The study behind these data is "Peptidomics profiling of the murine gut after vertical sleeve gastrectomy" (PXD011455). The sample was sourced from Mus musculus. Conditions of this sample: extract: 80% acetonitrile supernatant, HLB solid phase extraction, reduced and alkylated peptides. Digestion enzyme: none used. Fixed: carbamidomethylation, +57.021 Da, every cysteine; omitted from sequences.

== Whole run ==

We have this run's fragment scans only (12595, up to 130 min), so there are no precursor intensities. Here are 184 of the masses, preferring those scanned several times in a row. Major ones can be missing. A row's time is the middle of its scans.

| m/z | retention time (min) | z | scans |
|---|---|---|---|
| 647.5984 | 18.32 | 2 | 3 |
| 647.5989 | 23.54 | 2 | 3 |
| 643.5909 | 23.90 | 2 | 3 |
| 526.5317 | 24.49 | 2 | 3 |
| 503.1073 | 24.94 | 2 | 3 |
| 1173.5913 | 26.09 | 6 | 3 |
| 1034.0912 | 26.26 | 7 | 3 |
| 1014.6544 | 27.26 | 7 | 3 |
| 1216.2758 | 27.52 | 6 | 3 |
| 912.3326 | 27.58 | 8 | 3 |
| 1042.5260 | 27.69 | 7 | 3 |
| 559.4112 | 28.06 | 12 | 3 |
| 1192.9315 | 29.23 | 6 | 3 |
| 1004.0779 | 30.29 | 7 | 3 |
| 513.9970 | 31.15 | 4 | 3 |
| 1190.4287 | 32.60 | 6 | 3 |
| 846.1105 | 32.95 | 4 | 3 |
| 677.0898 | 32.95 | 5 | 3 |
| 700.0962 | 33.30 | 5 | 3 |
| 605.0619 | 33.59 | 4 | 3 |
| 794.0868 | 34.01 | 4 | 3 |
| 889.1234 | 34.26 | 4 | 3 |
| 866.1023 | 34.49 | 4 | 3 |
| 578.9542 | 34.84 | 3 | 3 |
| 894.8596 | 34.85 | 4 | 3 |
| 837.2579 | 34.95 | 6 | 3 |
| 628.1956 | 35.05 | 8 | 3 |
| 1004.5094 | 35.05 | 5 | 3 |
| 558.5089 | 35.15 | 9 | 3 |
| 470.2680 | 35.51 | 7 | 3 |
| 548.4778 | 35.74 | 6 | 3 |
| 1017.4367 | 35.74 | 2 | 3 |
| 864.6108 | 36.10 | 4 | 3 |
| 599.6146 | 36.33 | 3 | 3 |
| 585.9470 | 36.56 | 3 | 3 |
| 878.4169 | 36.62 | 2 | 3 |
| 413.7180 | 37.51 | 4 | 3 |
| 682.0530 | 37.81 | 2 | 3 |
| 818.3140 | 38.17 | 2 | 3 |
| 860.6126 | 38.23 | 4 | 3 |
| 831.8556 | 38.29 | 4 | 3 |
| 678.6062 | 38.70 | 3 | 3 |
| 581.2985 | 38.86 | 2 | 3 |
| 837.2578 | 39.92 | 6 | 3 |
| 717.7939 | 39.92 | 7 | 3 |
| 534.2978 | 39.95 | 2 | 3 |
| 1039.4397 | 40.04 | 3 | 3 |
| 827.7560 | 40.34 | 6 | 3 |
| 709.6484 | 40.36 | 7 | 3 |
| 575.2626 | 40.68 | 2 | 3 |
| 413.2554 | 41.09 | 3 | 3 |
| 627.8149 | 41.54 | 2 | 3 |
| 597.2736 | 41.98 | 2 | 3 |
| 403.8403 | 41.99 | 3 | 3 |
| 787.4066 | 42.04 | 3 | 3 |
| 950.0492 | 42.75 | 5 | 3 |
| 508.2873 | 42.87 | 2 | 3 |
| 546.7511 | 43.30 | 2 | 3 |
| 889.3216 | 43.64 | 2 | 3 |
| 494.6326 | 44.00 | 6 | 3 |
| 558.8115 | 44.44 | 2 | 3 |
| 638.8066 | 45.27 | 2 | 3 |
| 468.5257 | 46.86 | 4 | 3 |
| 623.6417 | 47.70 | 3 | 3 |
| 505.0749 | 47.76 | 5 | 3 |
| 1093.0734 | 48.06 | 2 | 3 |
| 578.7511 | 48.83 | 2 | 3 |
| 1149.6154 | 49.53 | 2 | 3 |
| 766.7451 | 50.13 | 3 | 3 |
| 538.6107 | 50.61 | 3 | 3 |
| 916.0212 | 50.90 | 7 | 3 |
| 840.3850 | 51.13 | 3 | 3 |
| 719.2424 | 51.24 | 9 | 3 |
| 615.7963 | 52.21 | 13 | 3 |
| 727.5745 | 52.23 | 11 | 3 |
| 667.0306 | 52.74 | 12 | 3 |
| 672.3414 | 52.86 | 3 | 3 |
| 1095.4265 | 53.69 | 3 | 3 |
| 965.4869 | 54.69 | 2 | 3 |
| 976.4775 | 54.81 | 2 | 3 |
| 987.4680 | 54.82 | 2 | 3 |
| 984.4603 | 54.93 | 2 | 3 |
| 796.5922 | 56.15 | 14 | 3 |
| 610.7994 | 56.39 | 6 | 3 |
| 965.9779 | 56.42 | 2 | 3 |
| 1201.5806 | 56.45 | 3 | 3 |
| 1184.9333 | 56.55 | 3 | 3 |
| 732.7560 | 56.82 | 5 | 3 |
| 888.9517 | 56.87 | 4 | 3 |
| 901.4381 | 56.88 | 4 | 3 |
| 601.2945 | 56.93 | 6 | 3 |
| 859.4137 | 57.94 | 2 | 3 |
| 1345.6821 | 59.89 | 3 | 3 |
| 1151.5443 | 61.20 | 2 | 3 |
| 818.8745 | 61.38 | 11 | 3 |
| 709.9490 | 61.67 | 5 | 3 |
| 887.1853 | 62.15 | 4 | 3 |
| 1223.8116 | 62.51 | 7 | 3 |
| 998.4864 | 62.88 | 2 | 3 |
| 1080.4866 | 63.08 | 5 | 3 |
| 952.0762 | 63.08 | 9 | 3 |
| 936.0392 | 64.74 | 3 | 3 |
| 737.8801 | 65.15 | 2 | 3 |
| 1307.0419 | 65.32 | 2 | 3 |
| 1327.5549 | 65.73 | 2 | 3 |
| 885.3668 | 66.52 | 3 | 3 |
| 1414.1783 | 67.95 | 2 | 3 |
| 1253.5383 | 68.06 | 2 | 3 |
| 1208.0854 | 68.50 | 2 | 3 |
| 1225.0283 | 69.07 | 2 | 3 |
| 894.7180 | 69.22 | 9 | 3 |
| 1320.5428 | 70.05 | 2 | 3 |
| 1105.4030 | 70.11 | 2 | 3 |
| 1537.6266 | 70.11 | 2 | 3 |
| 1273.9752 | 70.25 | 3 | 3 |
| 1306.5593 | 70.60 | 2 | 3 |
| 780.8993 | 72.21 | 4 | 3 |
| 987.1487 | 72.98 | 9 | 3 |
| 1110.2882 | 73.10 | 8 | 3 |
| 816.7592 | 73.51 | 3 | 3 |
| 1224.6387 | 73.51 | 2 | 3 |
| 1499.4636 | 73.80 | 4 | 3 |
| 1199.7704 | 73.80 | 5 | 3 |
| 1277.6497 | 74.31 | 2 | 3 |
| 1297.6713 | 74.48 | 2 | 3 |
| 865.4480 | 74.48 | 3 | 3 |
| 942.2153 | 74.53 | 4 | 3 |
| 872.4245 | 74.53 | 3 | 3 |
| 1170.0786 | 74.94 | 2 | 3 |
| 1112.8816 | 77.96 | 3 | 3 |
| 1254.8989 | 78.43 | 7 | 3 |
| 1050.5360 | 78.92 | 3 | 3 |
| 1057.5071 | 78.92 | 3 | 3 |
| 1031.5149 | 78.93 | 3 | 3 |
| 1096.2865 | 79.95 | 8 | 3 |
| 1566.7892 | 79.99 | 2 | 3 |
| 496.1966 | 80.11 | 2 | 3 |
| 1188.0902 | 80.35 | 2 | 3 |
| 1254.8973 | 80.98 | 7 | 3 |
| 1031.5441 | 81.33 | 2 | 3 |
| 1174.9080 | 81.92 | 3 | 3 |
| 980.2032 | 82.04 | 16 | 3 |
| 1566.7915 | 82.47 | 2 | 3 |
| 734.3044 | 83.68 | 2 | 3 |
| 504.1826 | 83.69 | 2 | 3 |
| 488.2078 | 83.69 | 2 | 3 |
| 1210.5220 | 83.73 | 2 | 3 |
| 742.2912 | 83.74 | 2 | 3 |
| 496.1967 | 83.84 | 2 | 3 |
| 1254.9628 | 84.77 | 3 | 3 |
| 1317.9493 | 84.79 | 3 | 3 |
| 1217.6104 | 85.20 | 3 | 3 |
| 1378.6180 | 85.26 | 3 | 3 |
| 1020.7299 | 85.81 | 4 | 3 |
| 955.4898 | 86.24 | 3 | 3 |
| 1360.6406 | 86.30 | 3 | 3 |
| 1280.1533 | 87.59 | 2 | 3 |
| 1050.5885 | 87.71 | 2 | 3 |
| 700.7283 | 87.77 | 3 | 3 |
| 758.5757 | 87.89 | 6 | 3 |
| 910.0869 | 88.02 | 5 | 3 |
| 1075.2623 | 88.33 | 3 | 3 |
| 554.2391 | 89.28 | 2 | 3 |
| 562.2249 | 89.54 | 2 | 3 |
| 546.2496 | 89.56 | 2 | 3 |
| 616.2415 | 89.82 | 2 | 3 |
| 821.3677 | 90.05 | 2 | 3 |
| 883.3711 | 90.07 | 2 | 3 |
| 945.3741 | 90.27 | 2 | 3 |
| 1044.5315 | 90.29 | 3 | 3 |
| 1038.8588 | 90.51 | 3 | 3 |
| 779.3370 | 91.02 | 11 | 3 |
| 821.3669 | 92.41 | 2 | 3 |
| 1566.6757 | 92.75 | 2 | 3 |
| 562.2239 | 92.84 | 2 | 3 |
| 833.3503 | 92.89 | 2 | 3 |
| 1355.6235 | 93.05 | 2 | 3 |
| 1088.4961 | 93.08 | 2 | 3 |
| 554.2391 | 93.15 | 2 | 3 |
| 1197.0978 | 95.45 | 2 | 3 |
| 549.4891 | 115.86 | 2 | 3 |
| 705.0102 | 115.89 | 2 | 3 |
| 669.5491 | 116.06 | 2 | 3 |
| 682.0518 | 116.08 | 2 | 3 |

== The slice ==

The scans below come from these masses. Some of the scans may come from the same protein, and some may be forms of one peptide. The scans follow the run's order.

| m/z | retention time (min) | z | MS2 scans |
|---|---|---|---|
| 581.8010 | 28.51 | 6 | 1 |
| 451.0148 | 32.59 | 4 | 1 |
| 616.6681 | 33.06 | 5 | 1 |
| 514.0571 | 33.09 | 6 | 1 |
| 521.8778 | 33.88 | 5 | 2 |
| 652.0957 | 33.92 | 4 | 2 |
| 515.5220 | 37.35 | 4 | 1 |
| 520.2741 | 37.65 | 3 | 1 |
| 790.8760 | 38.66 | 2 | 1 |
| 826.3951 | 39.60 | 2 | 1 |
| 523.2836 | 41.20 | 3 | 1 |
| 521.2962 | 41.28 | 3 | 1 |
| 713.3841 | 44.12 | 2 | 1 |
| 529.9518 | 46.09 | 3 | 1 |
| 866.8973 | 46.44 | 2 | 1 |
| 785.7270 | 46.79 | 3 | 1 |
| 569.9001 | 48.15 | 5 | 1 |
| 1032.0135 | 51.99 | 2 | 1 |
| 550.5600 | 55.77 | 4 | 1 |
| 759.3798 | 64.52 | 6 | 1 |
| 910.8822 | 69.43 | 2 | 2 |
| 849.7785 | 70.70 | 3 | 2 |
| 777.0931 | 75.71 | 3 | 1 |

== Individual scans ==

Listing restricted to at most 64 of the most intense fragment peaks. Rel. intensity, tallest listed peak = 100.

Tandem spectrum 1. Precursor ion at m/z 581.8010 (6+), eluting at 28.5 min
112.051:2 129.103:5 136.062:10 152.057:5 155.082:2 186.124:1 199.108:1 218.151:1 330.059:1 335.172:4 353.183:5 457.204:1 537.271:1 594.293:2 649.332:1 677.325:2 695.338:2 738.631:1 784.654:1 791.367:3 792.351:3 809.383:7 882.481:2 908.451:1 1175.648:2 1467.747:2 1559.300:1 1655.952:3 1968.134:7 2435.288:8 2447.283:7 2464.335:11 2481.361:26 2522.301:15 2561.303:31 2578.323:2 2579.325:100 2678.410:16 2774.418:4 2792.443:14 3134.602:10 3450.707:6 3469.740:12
Peptide: none found

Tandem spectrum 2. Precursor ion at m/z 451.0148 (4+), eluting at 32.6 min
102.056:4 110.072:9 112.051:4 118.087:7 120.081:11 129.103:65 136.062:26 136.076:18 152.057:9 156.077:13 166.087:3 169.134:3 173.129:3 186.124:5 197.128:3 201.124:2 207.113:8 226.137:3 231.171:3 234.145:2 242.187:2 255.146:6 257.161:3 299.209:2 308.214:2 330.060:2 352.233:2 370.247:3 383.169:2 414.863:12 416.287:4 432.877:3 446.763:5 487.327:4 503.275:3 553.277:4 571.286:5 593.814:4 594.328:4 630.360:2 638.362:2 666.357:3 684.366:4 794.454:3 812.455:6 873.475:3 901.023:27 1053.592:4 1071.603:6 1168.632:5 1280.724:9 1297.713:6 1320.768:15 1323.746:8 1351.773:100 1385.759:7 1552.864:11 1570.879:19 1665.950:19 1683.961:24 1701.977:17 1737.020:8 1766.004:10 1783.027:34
Peptide: EDRLGLKKMDKAGKLV (99%)
From: Palmitoyl-protein thioesterase 1 (Ppt1, O88531)
Fragment ions: 118.087 y1, 231.171 y2, 416.287 y4, 487.327 y5, 308.214 y6^2, 571.286 b5, 684.366 b6, 812.455 b7, 1071.603 b9, 593.814 b10^2, 1385.759 b12, 1570.879 b14, 1683.961 b15, 383.169 b3-H2O, 553.277 b5-H2O, 666.357 b6-H2O, 794.454 b7-H2O, 1053.592 b9-H2O, 1552.864 b14-H2O, 1665.950 b15-H2O, 102.056 a1, 446.763 p-NH3^4, 901.023 p^2, 257.161 internal KAG, 299.209 internal GLK, 370.247 internal AGKL

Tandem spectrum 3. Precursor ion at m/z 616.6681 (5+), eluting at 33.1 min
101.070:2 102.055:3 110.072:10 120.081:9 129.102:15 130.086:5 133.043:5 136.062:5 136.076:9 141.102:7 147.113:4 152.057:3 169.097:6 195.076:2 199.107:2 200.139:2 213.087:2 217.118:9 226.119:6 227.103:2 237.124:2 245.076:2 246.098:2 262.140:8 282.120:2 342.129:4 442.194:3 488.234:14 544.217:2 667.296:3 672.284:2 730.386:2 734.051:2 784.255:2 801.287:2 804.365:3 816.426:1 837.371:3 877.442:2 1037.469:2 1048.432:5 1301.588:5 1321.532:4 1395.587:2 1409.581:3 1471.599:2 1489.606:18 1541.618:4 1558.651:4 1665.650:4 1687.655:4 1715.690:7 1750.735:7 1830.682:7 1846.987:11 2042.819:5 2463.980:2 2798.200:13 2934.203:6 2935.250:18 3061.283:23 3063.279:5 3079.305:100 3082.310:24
Peptide: GSHFDRHYCGKCCLTYCFNKPEDK (99%)
From: Ubiquitin-ribosomal protein eS31 fusion protein (Rps27a, P62983)
Fragment ions: 147.113 y1, 262.140 y2, 488.234 y4, 877.442 y7, 1037.469 y8, 1301.588 y10, 2798.200 y21, 2935.250 y22, 282.120 b3, 544.217 b5, 837.371 b7, 1665.650 b13, 2042.819 b16, 2463.980 b19, 1409.581 b22^2, 129.102 y1-H2O, 130.086 y1-NH3, 3079.305 p, 342.129 internal PED, 102.055 immonium E, 110.072 immonium H, 120.081 immonium F, 133.043 immonium C(cam), 136.076 immonium Y

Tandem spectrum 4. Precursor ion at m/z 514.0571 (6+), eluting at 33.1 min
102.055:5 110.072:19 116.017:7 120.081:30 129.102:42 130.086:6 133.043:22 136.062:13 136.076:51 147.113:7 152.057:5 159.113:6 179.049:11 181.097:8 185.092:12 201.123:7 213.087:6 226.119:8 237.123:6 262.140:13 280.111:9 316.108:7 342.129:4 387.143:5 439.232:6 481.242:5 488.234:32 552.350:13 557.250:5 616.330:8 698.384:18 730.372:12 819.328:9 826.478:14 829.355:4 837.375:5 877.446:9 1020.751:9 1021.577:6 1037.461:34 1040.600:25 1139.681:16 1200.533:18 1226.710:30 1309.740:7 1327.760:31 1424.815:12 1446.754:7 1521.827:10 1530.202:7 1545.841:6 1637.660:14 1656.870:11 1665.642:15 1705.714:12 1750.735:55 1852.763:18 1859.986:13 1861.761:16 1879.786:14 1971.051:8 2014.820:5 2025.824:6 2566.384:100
The same neutral mass as scan 3, in a different charge state and at about the same time. The peaks in common include scan 3's b7, b13, y1, y2, y4 and y7.
Peptide: GSHFDRHYCGKCCLTYCFNKPEDK (90%)
From: Ubiquitin-ribosomal protein eS31 fusion protein (Rps27a, P62983)
Fragment ions: 147.113 y1, 262.140 y2, 488.234 y4, 616.330 y5, 730.372 y6, 877.446 y7, 1200.533 y9, 837.375 b7, 1665.642 b13, 1879.786 b15, 129.102 y1-H2O, 130.086 y1-NH3, 1861.761 b15-H2O, 2025.824 b16-NH3, 1637.660 a13, 342.129 internal PED, 102.055 immonium E, 110.072 immonium H, 120.081 immonium F, 133.043 immonium C(cam), 136.076 immonium Y

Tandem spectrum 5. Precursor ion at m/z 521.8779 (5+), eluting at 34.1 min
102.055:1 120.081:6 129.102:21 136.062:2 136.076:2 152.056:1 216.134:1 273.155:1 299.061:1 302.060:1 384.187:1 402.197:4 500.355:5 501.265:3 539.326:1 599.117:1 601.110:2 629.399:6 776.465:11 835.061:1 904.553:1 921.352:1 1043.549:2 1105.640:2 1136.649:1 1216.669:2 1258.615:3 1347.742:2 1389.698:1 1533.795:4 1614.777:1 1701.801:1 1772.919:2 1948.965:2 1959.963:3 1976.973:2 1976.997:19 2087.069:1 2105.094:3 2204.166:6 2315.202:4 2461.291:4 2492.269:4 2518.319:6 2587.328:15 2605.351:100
Peptide: SGKEVKGEEKGENQNSKFEVRLL (99%)
From: Secretogranin-1 (Chgb, P16014)
Fragment ions: 500.355 y4, 629.399 y5, 776.465 y6, 904.553 y7, 1105.640 y9, 1347.742 y11, 1533.795 y13, 1976.997 y17, 2105.094 y18, 2204.166 y19, 2461.291 y21, 2518.319 y22, 273.155 b3, 402.197 b4, 501.265 b5, 1258.615 b12, 1614.777 b15, 1701.801 b16, 1976.973 b18, 1216.669 y10-NH3, 1772.919 y15-H2O, 2087.069 y18-H2O, 2315.202 y20-H2O, 384.187 b4-H2O, 1948.965 a18, 2605.351 p, 102.055 immonium E, 120.081 immonium F

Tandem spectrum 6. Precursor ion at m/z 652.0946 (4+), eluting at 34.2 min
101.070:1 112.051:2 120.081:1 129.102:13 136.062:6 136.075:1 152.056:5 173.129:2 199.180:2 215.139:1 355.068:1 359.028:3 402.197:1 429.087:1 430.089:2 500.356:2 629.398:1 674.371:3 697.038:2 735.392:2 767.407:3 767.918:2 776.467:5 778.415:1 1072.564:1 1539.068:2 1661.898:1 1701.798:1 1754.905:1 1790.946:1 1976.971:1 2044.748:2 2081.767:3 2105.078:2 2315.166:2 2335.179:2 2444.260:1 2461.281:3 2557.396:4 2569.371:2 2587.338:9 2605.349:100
Same neutral mass as scan 5, at another charge and at about the same time. Shared peaks include that scan's b4, b16, b18, y4, y5, y6, y18 and y21.
Peptide: SGKEVKGEEKGENQNSKFEVRLL (99%)
From: Secretogranin-1 (Chgb, P16014)
Fragment ions: 500.356 y4, 629.398 y5, 776.467 y6, 674.371 y11^2, 767.407 y13^2, 1661.898 y14, 1790.946 y15, 2105.078 y18, 735.392 y19^3, 778.415 y20^3, 2461.281 y21, 402.197 b4, 1072.564 b10, 1701.798 b16, 1976.971 b18, 2444.260 y21-NH3, 2605.349 p, 101.070 immonium Q, 120.081 immonium F

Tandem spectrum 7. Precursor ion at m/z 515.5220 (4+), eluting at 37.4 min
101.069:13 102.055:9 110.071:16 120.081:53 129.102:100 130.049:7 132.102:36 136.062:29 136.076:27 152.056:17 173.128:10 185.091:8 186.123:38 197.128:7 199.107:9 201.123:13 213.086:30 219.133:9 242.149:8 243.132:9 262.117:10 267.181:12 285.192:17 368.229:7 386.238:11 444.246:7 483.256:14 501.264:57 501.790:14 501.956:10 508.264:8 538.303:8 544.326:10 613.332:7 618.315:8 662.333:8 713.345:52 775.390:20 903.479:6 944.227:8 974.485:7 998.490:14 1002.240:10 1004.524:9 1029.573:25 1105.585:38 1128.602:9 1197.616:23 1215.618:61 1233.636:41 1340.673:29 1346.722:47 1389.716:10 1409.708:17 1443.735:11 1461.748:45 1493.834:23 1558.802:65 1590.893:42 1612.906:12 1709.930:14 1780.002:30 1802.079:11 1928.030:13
Peptide: GKVTDPDIQTTKGRDLDSL (99%)
From: Serpin I2 (Serpini2, Q9JK88)
Fragment ions: 132.102 y1, 219.133 y2, 775.390 y7, 903.479 y8, 1004.524 y9, 1105.585 y10, 1233.636 y11, 1346.722 y12, 1461.748 y13, 1558.802 y14, 186.123 b2, 285.192 b3, 386.238 b4, 501.264 b5, 713.345 b7, 201.123 y2-H2O, 1215.618 y11-H2O, 1443.735 y13-H2O, 267.181 b3-H2O, 368.229 b4-H2O, 483.256 b5-H2O, 185.091 internal DP-CO, 213.086 internal DP, 242.149 internal IQ, 444.246 internal KVTD

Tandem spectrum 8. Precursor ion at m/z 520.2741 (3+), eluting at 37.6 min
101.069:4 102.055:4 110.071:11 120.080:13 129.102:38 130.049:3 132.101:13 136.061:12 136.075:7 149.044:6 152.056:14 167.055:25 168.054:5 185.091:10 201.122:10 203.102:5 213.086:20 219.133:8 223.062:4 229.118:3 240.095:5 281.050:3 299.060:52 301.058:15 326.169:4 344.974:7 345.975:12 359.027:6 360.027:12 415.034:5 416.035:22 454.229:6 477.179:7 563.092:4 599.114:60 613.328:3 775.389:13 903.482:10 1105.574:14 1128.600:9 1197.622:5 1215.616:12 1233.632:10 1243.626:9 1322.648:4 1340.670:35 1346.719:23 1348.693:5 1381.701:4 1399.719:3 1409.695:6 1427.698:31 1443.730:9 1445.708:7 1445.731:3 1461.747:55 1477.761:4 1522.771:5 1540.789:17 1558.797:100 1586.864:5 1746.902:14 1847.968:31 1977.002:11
Against scan 7, the neutral mass is about 500.26 Da lighter. The peaks in common include scan 7's y1, y2, y7, y8, y10, y11, y12 and y13. Shifted by that mass: that scan's b7 to 213.086 (b2 here).
Peptide: PDIQTTKGRDLDSL (99%)
From: Serpin I2 (Serpini2, Q9JK88)
Fragment ions: 132.101 y1, 219.133 y2, 775.389 y7, 903.482 y8, 1105.574 y10, 1233.632 y11, 1346.719 y12, 1461.747 y13, 213.086 b2, 326.169 b3, 454.229 b4, 613.328 b11^2, 1340.670 b12, 1427.698 b13, 201.122 y2-H2O, 1215.616 y11-H2O, 1443.730 y13-H2O, 1409.695 b13-H2O, 185.091 a2, 1558.797 p, 101.069 immonium Q

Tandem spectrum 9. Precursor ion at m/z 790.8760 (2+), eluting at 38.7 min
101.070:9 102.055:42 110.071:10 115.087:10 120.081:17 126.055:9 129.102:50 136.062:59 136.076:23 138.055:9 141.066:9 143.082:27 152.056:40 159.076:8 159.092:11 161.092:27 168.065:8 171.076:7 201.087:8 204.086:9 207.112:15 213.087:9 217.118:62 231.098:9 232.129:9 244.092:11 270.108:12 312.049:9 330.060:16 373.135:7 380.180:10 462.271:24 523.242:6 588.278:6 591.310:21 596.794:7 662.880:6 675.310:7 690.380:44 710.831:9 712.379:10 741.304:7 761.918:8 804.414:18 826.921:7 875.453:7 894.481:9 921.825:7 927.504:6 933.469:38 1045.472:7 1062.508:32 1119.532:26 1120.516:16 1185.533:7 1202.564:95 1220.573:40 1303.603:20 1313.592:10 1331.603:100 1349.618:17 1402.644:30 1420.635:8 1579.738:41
Peptide: KSFVEVNEEGTEAAA (99%)
From: Leukocyte elastase inhibitor A (Serpinb1a, Q9D154)
Fragment ions: 161.092 y2, 232.129 y3, 462.271 b4, 591.310 b5, 690.380 b6, 804.414 b7, 933.469 b8, 1062.508 b9, 1119.532 b10, 1220.573 b11, 1349.618 b12, 675.310 b12^2, 710.831 b13^2, 143.082 y2-H2O, 1045.472 b9-NH3, 523.242 b9-NH3^2, 1202.564 b11-H2O, 1331.603 b12-H2O, 1402.644 b13-H2O, 141.066 internal GT-H2O, 159.076 internal GT, 201.087 internal EA, 213.087 internal TE-H2O, 231.098 internal TE, 244.092 internal NE, 373.135 internal NEE, 102.055 immonium E, 120.081 immonium F

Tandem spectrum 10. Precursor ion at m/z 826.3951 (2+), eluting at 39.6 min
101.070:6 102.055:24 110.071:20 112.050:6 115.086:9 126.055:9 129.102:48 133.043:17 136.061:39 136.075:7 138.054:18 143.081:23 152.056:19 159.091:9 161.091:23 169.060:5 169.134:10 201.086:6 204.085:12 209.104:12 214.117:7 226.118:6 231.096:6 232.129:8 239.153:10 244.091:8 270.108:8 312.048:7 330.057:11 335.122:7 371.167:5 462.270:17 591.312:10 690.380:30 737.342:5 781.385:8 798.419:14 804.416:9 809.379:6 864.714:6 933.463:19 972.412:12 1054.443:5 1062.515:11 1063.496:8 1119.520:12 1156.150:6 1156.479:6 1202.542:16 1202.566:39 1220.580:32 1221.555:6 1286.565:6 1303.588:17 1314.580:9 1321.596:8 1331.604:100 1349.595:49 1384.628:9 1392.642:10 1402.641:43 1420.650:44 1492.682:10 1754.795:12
Relative to scan 9, the neutral mass is about 71.04 Da heavier. Recurring here: that scan's b6, b7, b8, b9, b10, b11, y2 and y3. Moved by the same mass: scan 9's b12 to 1420.650 (b13 here).
Peptide: KSFVEVNEEGTEAAAA (99%)
From: Leukocyte elastase inhibitor A (Serpinb1a, Q9D154)
Fragment ions: 161.091 y2, 232.129 y3, 462.270 b4, 591.312 b5, 690.380 b6, 804.416 b7, 933.463 b8, 1062.515 b9, 1119.520 b10, 1220.580 b11, 1420.650 b13, 143.081 y2-H2O, 214.117 y3-H2O, 1202.566 b11-H2O, 1331.604 b12-H2O, 1402.641 b13-H2O, 737.342 b14-H2O^2, 201.086 internal EA, 231.096 internal TE, 244.091 internal NE, 102.055 immonium E

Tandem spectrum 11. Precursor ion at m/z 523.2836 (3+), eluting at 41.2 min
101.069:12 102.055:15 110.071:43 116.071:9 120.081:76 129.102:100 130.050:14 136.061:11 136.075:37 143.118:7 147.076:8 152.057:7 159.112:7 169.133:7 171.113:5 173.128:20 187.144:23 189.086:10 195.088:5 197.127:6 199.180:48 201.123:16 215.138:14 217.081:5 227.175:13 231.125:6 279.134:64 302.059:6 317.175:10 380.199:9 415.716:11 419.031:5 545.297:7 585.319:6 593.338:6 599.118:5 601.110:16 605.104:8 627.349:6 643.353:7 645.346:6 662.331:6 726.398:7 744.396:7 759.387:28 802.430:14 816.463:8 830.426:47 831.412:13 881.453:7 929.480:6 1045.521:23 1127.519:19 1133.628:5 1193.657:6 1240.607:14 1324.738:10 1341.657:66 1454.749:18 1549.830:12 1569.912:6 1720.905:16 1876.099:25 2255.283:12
Peptide: LLTIMDHTVKHPY (99%)
From: Carboxypeptidase A1 (Cpa1, Q7TPZ8)
Fragment ions: 279.134 y2, 643.353 y5, 744.396 y6, 881.453 y7, 1127.519 y9, 1240.607 y10, 1341.657 y11, 1454.749 y12, 227.175 b2, 645.346 b11^2, 726.398 y6-H2O, 662.331 y11-H2O^2, 199.180 a2, 110.071 immonium H, 136.075 immonium Y

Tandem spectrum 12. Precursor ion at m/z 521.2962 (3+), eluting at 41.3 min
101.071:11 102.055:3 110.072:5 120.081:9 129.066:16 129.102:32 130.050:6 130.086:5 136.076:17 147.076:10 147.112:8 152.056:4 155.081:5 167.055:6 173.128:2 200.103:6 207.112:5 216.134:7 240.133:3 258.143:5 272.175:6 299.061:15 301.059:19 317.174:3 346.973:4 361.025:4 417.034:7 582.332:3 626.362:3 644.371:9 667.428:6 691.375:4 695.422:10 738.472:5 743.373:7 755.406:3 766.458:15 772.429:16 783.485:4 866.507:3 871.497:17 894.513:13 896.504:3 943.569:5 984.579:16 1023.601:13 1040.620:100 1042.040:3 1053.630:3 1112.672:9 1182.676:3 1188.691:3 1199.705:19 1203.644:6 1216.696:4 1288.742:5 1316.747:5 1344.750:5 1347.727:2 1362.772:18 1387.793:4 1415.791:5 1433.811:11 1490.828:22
Peptide: AGAYSKLVQERLVQ (99%)
From: Palmitoyl-protein thioesterase 1 (Ppt1, O88531)
Fragment ions: 147.076 y1, 644.371 y5, 772.429 y6, 871.497 y7, 984.579 y8, 1112.672 y9, 1199.705 y10, 1362.772 y11, 1433.811 y12, 1490.828 y13, 129.066 b2, 200.103 b3, 691.375 b7, 1203.644 b11, 1415.791 b13, 130.050 y1-NH3, 626.362 y5-H2O, 755.406 y6-NH3, 1182.676 y10-NH3, 1344.750 y11-H2O, 101.071 a2, 1387.793 a13, 102.055 immonium E, 136.076 immonium Y

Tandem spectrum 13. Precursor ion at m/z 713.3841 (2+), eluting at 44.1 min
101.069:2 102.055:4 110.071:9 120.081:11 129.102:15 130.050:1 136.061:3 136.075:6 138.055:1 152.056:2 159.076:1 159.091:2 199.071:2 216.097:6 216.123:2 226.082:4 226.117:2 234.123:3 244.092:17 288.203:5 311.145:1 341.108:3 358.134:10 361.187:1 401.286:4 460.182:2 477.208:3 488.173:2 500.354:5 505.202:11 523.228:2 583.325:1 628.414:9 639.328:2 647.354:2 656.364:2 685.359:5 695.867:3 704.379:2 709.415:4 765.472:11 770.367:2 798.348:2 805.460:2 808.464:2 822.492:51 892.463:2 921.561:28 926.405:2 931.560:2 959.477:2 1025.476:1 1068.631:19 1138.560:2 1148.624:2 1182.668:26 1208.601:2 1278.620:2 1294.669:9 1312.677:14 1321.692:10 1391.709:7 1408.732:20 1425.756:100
Peptide: NENFVGHQVLRI (99%)
From: Carboxypeptidase A1 (Cpa1, Q7TPZ8)
Fragment ions: 288.203 y2, 401.286 y3, 500.354 y4, 628.414 y5, 765.472 y6, 822.492 y7, 921.561 y8, 1068.631 y9, 1182.668 y10, 656.364 y11^2, 244.092 b2, 358.134 b3, 505.202 b4, 798.348 b7, 926.405 b8, 1025.476 b9, 1138.560 b10, 1294.669 b11, 805.460 y7-NH3, 583.325 y10-NH3^2, 647.354 y11-H2O^2, 226.082 b2-H2O, 341.108 b3-NH3, 488.173 b4-NH3, 216.097 a2, 477.208 a4, 704.379 p-H2O^2, 1425.756 p, 361.187 internal NFV, 101.069 immonium Q, 102.055 immonium E, 110.071 immonium H, 120.081 immonium F

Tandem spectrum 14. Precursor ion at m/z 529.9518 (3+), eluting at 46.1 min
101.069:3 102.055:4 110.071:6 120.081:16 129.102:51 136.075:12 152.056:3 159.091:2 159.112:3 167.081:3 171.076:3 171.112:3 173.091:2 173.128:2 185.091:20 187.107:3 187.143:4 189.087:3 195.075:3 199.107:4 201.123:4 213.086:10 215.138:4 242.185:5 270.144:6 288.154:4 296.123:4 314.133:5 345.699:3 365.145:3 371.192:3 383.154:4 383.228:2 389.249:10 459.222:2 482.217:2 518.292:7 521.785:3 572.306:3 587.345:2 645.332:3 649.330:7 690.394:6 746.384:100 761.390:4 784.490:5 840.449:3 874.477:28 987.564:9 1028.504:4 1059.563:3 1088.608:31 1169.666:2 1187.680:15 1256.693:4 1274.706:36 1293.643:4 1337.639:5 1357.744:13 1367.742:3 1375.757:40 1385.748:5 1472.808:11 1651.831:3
Peptide: DPTSVTLKPMEIRT (99%)
From: Lysosomal alpha-mannosidase (Man2b1, O09159)
Fragment ions: 389.249 y3, 518.292 y4, 649.330 y5, 746.384 y6, 874.477 y7, 987.564 y8, 1088.608 y9, 1187.680 y10, 1274.706 y11, 1375.757 y12, 1472.808 y13, 213.086 b2, 314.133 b3, 102.055 y1-H2O, 1169.666 y10-H2O, 1256.693 y11-H2O, 1357.744 y12-H2O, 195.075 b2-H2O, 296.123 b3-H2O, 383.154 b4-H2O, 185.091 a2, 159.112 internal SV-CO, 171.076 internal TS-H2O, 171.112 internal PT-CO, 173.128 internal VT-CO, 187.107 internal SV, 187.143 internal TL-CO, 189.087 internal TS, 199.107 internal PT, 201.123 internal VT, 215.138 internal TL, 242.185 internal LK, 270.144 internal TSV-H2O, 288.154 internal TSV

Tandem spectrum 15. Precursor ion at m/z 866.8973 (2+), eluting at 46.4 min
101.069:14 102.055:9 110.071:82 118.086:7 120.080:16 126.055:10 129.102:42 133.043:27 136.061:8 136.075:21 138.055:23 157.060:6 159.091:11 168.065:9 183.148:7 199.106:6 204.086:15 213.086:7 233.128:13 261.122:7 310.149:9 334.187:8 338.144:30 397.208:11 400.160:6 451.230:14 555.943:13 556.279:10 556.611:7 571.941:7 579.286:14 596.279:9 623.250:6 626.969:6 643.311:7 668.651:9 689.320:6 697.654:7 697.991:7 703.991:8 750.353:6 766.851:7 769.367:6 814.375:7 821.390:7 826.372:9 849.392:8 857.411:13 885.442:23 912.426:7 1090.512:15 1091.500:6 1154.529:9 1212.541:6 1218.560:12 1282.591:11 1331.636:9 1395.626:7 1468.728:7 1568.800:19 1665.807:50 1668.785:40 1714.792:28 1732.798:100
Peptide: (ac)-SAHLQWM(ox)VVRNCSS (99%)
From: Large ribosomal subunit protein eL28 (Rpl28, P41105)
Fragment ions: 623.250 y5, 821.390 y7, 1154.529 y9, 1282.591 y10, 1395.626 y11, 766.851 y12^2, 338.144 b3, 451.230 b4, 579.286 b5, 814.375 b13^2, 1090.512 y9-CH4SO, 1218.560 y10-CH4SO, 689.320 y11-H2O^2, 102.055 a1, 310.149 a3, 101.069 immonium Q, 110.071 immonium H, 133.043 immonium C(cam), 159.091 immonium W

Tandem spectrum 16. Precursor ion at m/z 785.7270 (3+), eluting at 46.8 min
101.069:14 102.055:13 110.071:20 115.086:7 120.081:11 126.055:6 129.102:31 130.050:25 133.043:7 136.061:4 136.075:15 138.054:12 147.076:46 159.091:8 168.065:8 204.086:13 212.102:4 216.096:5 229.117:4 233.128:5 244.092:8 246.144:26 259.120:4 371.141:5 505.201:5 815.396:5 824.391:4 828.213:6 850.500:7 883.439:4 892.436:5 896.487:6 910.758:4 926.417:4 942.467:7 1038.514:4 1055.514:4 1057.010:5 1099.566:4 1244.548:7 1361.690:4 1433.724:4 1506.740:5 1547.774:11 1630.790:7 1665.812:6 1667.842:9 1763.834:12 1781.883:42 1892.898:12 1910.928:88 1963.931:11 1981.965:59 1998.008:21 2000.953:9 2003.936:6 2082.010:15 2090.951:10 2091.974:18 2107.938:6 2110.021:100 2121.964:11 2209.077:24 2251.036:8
Peptide: NENFVGHQVLRISATDEAQVQ (90%)
From: Carboxypeptidase A1 (Cpa1, Q7TPZ8)
Fragment ions: 147.076 y1, 246.144 y2, 244.092 b2, 505.201 b4, 1781.883 b16, 1910.928 b17, 1981.965 b18, 2110.021 b19, 1055.514 b19^2, 2209.077 b20, 130.050 y1-NH3, 229.117 y2-NH3, 216.096 a2, 102.055 immonium E, 110.071 immonium H, 120.081 immonium F

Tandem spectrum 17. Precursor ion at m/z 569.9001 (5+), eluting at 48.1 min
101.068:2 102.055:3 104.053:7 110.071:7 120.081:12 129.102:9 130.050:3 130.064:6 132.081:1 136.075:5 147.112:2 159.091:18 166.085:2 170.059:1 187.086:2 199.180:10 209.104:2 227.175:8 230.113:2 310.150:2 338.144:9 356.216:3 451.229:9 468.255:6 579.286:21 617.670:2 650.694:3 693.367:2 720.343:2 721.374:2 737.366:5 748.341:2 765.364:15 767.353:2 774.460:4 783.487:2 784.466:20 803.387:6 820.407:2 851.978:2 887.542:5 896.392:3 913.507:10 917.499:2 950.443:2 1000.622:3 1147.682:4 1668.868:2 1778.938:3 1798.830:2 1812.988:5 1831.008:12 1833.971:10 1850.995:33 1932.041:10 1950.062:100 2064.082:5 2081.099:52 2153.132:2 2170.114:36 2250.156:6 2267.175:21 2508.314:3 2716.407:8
Compared with scan 15, this peptide measures about 1112.68 Da heavier. The peaks in common include scan 15's b3, b4 and b5. Moved by the same mass: that scan's y9 to 2267.175 (y18 here), y11 to 2508.314 (y20 here).
Peptide: (ac)-SAHLQWMVVRNCSSFLIKRNKQT (99%)
From: Large ribosomal subunit protein eL28 (Rpl28, P41105)
Fragment ions: 774.460 y6, 887.542 y7, 1000.622 y8, 1147.682 y9, 1850.995 y15, 617.670 y15^3, 1950.062 y16, 650.694 y16^3, 2081.099 y17, 2267.175 y18, 2508.314 y20, 2716.407 y22, 130.050 b1, 338.144 b3, 451.229 b4, 579.286 b5, 765.364 b6, 896.392 b7, 230.113 y2-H2O, 1833.971 y15-NH3, 917.499 y15-NH3^2, 1932.041 y16-H2O, 2064.082 y17-NH3, 2250.156 y18-NH3, 748.341 b6-NH3, 102.055 a1, 310.150 a3, 737.366 a6, 199.180 internal LI-CO, 209.104 internal AH, 227.175 internal LI, 104.053 immonium M, 110.071 immonium H, 120.081 immonium F, 159.091 immonium W

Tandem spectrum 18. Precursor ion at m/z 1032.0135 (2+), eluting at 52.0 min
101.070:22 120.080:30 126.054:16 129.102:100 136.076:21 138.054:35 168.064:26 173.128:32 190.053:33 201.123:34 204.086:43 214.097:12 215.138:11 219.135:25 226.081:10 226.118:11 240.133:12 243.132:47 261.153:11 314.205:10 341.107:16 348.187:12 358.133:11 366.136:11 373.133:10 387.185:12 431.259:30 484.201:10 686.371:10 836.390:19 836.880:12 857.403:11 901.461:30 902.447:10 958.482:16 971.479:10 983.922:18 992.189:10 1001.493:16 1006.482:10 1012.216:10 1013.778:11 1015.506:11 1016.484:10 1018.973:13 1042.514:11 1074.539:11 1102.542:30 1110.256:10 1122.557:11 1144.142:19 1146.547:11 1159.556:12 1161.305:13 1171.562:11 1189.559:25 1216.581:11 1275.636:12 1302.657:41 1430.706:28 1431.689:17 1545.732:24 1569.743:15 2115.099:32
Peptide: TVLTDRSQGGSSLQDGSLEL (99%)
From: Lysosomal alpha-mannosidase (Man2b1, O09159)
Fragment ions: 201.123 b2, 314.205 b3, 686.371 b6, 901.461 b8, 958.482 b9, 1015.506 b10, 1102.542 b11, 1189.559 b12, 1302.657 b13, 1430.706 b14, 1545.732 b15, 243.132 y2-H2O, 857.403 y8-NH3, 1171.562 b12-H2O, 836.390 b17-H2O^2, 836.880 b17-NH3^2, 173.128 a2, 1074.539 a11, 387.185 internal GSLE, 101.070 immonium Q

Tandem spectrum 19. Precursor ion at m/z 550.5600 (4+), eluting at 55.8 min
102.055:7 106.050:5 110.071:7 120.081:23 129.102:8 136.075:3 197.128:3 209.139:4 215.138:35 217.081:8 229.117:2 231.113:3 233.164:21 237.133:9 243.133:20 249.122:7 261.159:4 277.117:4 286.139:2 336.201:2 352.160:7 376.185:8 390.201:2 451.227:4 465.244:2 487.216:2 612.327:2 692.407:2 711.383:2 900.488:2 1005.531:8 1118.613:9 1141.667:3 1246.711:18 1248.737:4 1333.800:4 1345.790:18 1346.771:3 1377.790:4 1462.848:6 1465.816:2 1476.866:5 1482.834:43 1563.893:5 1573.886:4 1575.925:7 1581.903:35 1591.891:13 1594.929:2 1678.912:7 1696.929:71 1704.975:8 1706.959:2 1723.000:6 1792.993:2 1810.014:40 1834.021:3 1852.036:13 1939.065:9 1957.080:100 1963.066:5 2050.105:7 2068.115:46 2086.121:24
Peptide: LEFIDVHVKLPRFKIEES (99%)
From: Leukocyte elastase inhibitor A (Serpinb1a, Q9D154)
Fragment ions: 106.050 y1, 1005.531 y8, 1118.613 y9, 1246.711 y10, 1482.834 y12, 1581.903 y13, 1696.929 y14, 1810.014 y15, 1957.080 y16, 2086.121 y17, 243.133 b2, 390.201 b3, 1723.000 b14, 217.081 y2-H2O, 1465.816 y12-NH3, 1563.893 y13-H2O, 1678.912 y14-H2O, 1792.993 y15-NH3, 1939.065 y16-H2O, 2068.115 y17-H2O, 1704.975 b14-H2O, 215.138 a2, 209.139 internal VH-CO, 229.117 internal ID, 233.164 internal FI-CO, 237.133 internal VH, 249.122 internal EF-CO, 261.159 internal FI, 277.117 internal EF, 336.201 internal VHV, 352.160 internal DVH, 376.185 internal FID, 451.227 internal DVHV, 465.244 internal IDVH, 102.055 immonium E, 110.071 immonium H, 120.081 immonium F

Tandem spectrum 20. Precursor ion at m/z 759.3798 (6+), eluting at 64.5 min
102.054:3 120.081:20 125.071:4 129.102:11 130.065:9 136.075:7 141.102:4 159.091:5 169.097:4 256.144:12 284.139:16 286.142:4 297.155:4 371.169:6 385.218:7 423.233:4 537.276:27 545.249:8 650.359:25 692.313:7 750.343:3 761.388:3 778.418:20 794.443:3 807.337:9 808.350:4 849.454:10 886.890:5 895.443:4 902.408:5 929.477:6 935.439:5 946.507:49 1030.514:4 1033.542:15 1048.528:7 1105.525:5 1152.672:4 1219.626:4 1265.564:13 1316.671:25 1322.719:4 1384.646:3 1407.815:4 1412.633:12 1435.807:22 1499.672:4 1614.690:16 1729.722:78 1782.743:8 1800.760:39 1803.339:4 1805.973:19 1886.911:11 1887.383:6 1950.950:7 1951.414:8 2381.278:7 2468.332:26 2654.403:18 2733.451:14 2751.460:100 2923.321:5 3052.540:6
Peptide: unassigned

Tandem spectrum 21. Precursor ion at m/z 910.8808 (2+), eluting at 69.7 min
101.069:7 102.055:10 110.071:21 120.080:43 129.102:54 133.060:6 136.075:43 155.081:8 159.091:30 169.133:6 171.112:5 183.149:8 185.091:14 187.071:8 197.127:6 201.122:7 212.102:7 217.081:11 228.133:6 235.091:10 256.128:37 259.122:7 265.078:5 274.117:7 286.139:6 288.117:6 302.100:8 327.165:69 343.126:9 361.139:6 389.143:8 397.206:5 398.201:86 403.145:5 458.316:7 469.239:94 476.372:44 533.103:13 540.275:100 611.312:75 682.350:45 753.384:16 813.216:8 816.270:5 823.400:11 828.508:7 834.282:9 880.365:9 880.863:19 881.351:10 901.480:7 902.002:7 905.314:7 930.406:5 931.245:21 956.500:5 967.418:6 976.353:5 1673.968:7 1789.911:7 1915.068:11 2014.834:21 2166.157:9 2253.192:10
Peptide: (ac)-AAAAAAAAAAGDSDSWDADT (99%)
From: Eukaryotic translation initiation factor 3 subunit J-A (Eif3j1, Q3UGC7) (or a close relative)
Fragment ions: 235.091 y2, 185.091 b2, 256.128 b3, 327.165 b4, 398.201 b5, 469.239 b6, 540.275 b7, 611.312 b8, 682.350 b9, 753.384 b10, 102.055 y1-H2O, 217.081 y2-H2O, 288.117 y3-H2O, 403.145 y4-H2O, 228.133 a3, 187.071 internal DA, 274.117 internal SW, 389.143 internal DSW, 159.091 immonium W

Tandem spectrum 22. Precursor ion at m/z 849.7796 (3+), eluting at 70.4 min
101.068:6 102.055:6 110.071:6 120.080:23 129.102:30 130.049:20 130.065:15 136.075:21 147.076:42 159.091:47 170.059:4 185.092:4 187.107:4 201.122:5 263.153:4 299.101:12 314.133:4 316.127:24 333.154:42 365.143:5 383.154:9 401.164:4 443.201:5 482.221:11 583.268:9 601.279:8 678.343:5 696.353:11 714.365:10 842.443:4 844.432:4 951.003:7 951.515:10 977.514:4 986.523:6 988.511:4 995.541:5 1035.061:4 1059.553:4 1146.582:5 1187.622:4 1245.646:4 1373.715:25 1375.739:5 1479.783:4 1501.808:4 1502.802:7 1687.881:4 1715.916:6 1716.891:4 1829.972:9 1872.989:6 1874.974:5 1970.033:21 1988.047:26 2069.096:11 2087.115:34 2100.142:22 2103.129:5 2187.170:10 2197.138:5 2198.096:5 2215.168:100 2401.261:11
Peptide: DPTSVTLKPMEIRTFLASVQWQ (99%)
From: Lysosomal alpha-mannosidase (Man2b1, O09159)
Fragment ions: 147.076 y1, 333.154 y2, 314.133 b3, 401.164 b4, 601.279 b6, 714.365 b7, 1716.891 b15, 1829.972 b16, 951.003 b17^2, 1988.047 b18, 2087.115 b19, 2215.168 b20, 2401.261 b21, 130.049 y1-NH3, 316.127 y2-NH3, 443.201 y3-H2O, 844.432 y14-H2O^2, 383.154 b4-H2O, 482.221 b5-H2O, 583.268 b6-H2O, 696.353 b7-H2O, 1970.033 b18-H2O, 2069.096 b19-H2O, 1035.061 b19-H2O^2, 2197.138 b20-H2O, 185.092 a2, 2187.170 a20, 187.107 internal SV, 201.122 internal VT, 102.055 immonium E, 120.080 immonium F, 159.091 immonium W

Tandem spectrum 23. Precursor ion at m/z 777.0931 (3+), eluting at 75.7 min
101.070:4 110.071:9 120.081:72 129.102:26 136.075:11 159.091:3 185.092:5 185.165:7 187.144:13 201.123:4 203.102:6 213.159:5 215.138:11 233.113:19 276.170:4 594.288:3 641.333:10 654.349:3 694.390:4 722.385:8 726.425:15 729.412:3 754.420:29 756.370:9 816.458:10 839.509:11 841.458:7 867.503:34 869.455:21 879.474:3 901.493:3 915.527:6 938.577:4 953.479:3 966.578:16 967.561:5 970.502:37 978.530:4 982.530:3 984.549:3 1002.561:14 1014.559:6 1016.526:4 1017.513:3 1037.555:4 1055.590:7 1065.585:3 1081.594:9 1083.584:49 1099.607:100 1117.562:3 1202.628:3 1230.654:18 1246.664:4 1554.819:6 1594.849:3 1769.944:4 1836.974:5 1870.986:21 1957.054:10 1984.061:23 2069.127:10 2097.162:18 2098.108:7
Peptide: TLFKGFFELFPSVSRNLLVD (99%)
From: Aspartyl aminopeptidase (Dnpep, Q9Z2W0)
Fragment ions: 233.113 y2, 816.458 y7, 915.527 y8, 1002.561 y9, 1099.607 y10, 1246.664 y11, 215.138 b2, 694.390 b6, 841.458 b7, 970.502 b8, 1083.584 b9, 1230.654 b10, 1870.986 b16, 1984.061 b17, 2097.162 b18, 1081.594 y10-H2O, 2098.108 y18-NH3, 953.479 b8-NH3, 187.144 a2, 1055.590 a9, 185.092 internal PS, 185.165 internal LV-CO, 213.159 internal LV, 276.170 internal FK, 641.333 internal PSVSRN, 120.081 immonium F

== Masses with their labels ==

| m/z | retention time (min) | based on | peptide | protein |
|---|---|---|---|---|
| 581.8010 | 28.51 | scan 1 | unknown | - |
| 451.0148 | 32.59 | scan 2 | EDRLGLKKMDKAGKLV | Ppt1 |
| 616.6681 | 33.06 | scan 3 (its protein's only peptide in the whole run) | GSHFDRHYCGKCCLTYCFNKPEDK | Rps27a (rests on one peptide) |
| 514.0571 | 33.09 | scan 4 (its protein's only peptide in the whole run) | GSHFDRHYCGKCCLTYCFNKPEDK | Rps27a (rests on one peptide) |
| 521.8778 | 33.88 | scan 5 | SGKEVKGEEKGENQNSKFEVRLL | Chgb |
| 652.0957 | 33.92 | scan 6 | SGKEVKGEEKGENQNSKFEVRLL | Chgb |
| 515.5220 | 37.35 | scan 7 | GKVTDPDIQTTKGRDLDSL | Serpini2 |
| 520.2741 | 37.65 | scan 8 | PDIQTTKGRDLDSL | Serpini2 |
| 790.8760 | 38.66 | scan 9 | KSFVEVNEEGTEAAA | Serpinb1a |
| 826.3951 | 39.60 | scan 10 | KSFVEVNEEGTEAAAA | Serpinb1a |
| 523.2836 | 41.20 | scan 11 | LLTIMDHTVKHPY | Cpa1 |
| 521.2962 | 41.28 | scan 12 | AGAYSKLVQERLVQ | Ppt1 |
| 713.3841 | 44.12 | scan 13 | NENFVGHQVLRI | Cpa1 |
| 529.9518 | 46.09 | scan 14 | DPTSVTLKPMEIRT | Man2b1 |
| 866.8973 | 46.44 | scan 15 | (ac)-SAHLQWM(ox)VVRNCSS | Rpl28 |
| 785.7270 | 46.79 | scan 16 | NENFVGHQVLRISATDEAQVQ | Cpa1 |
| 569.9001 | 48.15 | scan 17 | (ac)-SAHLQWMVVRNCSSFLIKRNKQT | Rpl28 |
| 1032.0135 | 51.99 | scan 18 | TVLTDRSQGGSSLQDGSLEL | Man2b1 |
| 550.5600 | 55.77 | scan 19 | LEFIDVHVKLPRFKIEES | Serpinb1a |
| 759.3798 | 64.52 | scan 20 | unknown | - |
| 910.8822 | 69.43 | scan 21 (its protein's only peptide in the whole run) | (ac)-AAAAAAAAAAGDSDSWDADT | Eif3j1 (or a close relative) (rests on one peptide) |
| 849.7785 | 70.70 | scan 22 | DPTSVTLKPMEIRTFLASVQWQ | Man2b1 |
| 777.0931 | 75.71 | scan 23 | TLFKGFFELFPSVSRNLLVD | Dnpep |

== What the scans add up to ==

- Scans 2 and 12: 2 peptides of Palmitoyl-protein thioesterase 1 (Ppt1, O88531). These scans cover residues 169-182 and 266-281 of its 306 residues.
- Scans 7 and 8: 2 peptides of Serpin I2 (Serpini2, Q9JK88). These scans cover residues 387-405 of its 405 residues.
- Scans 9, 10 and 19: 3 peptides of Leukocyte elastase inhibitor A (Serpinb1a, Q9D154). These scans cover residues 264-281 and 321-336 of its 379 residues.
- Scans 11, 13 and 16: 3 peptides of Carboxypeptidase A1 (Cpa1, Q7TPZ8). These scans cover residues 17-37 and 407-419 of its 419 residues.
- Scans 14, 18 and 22: 3 peptides of Lysosomal alpha-mannosidase (Man2b1, O09159). These scans cover residues 793-812 and 987-1008 of its 1013 residues.
- Scans 15 and 17: 2 peptides of Large ribosomal subunit protein eL28 (Rpl28, P41105). These scans cover residues 2-24 of its 137 residues.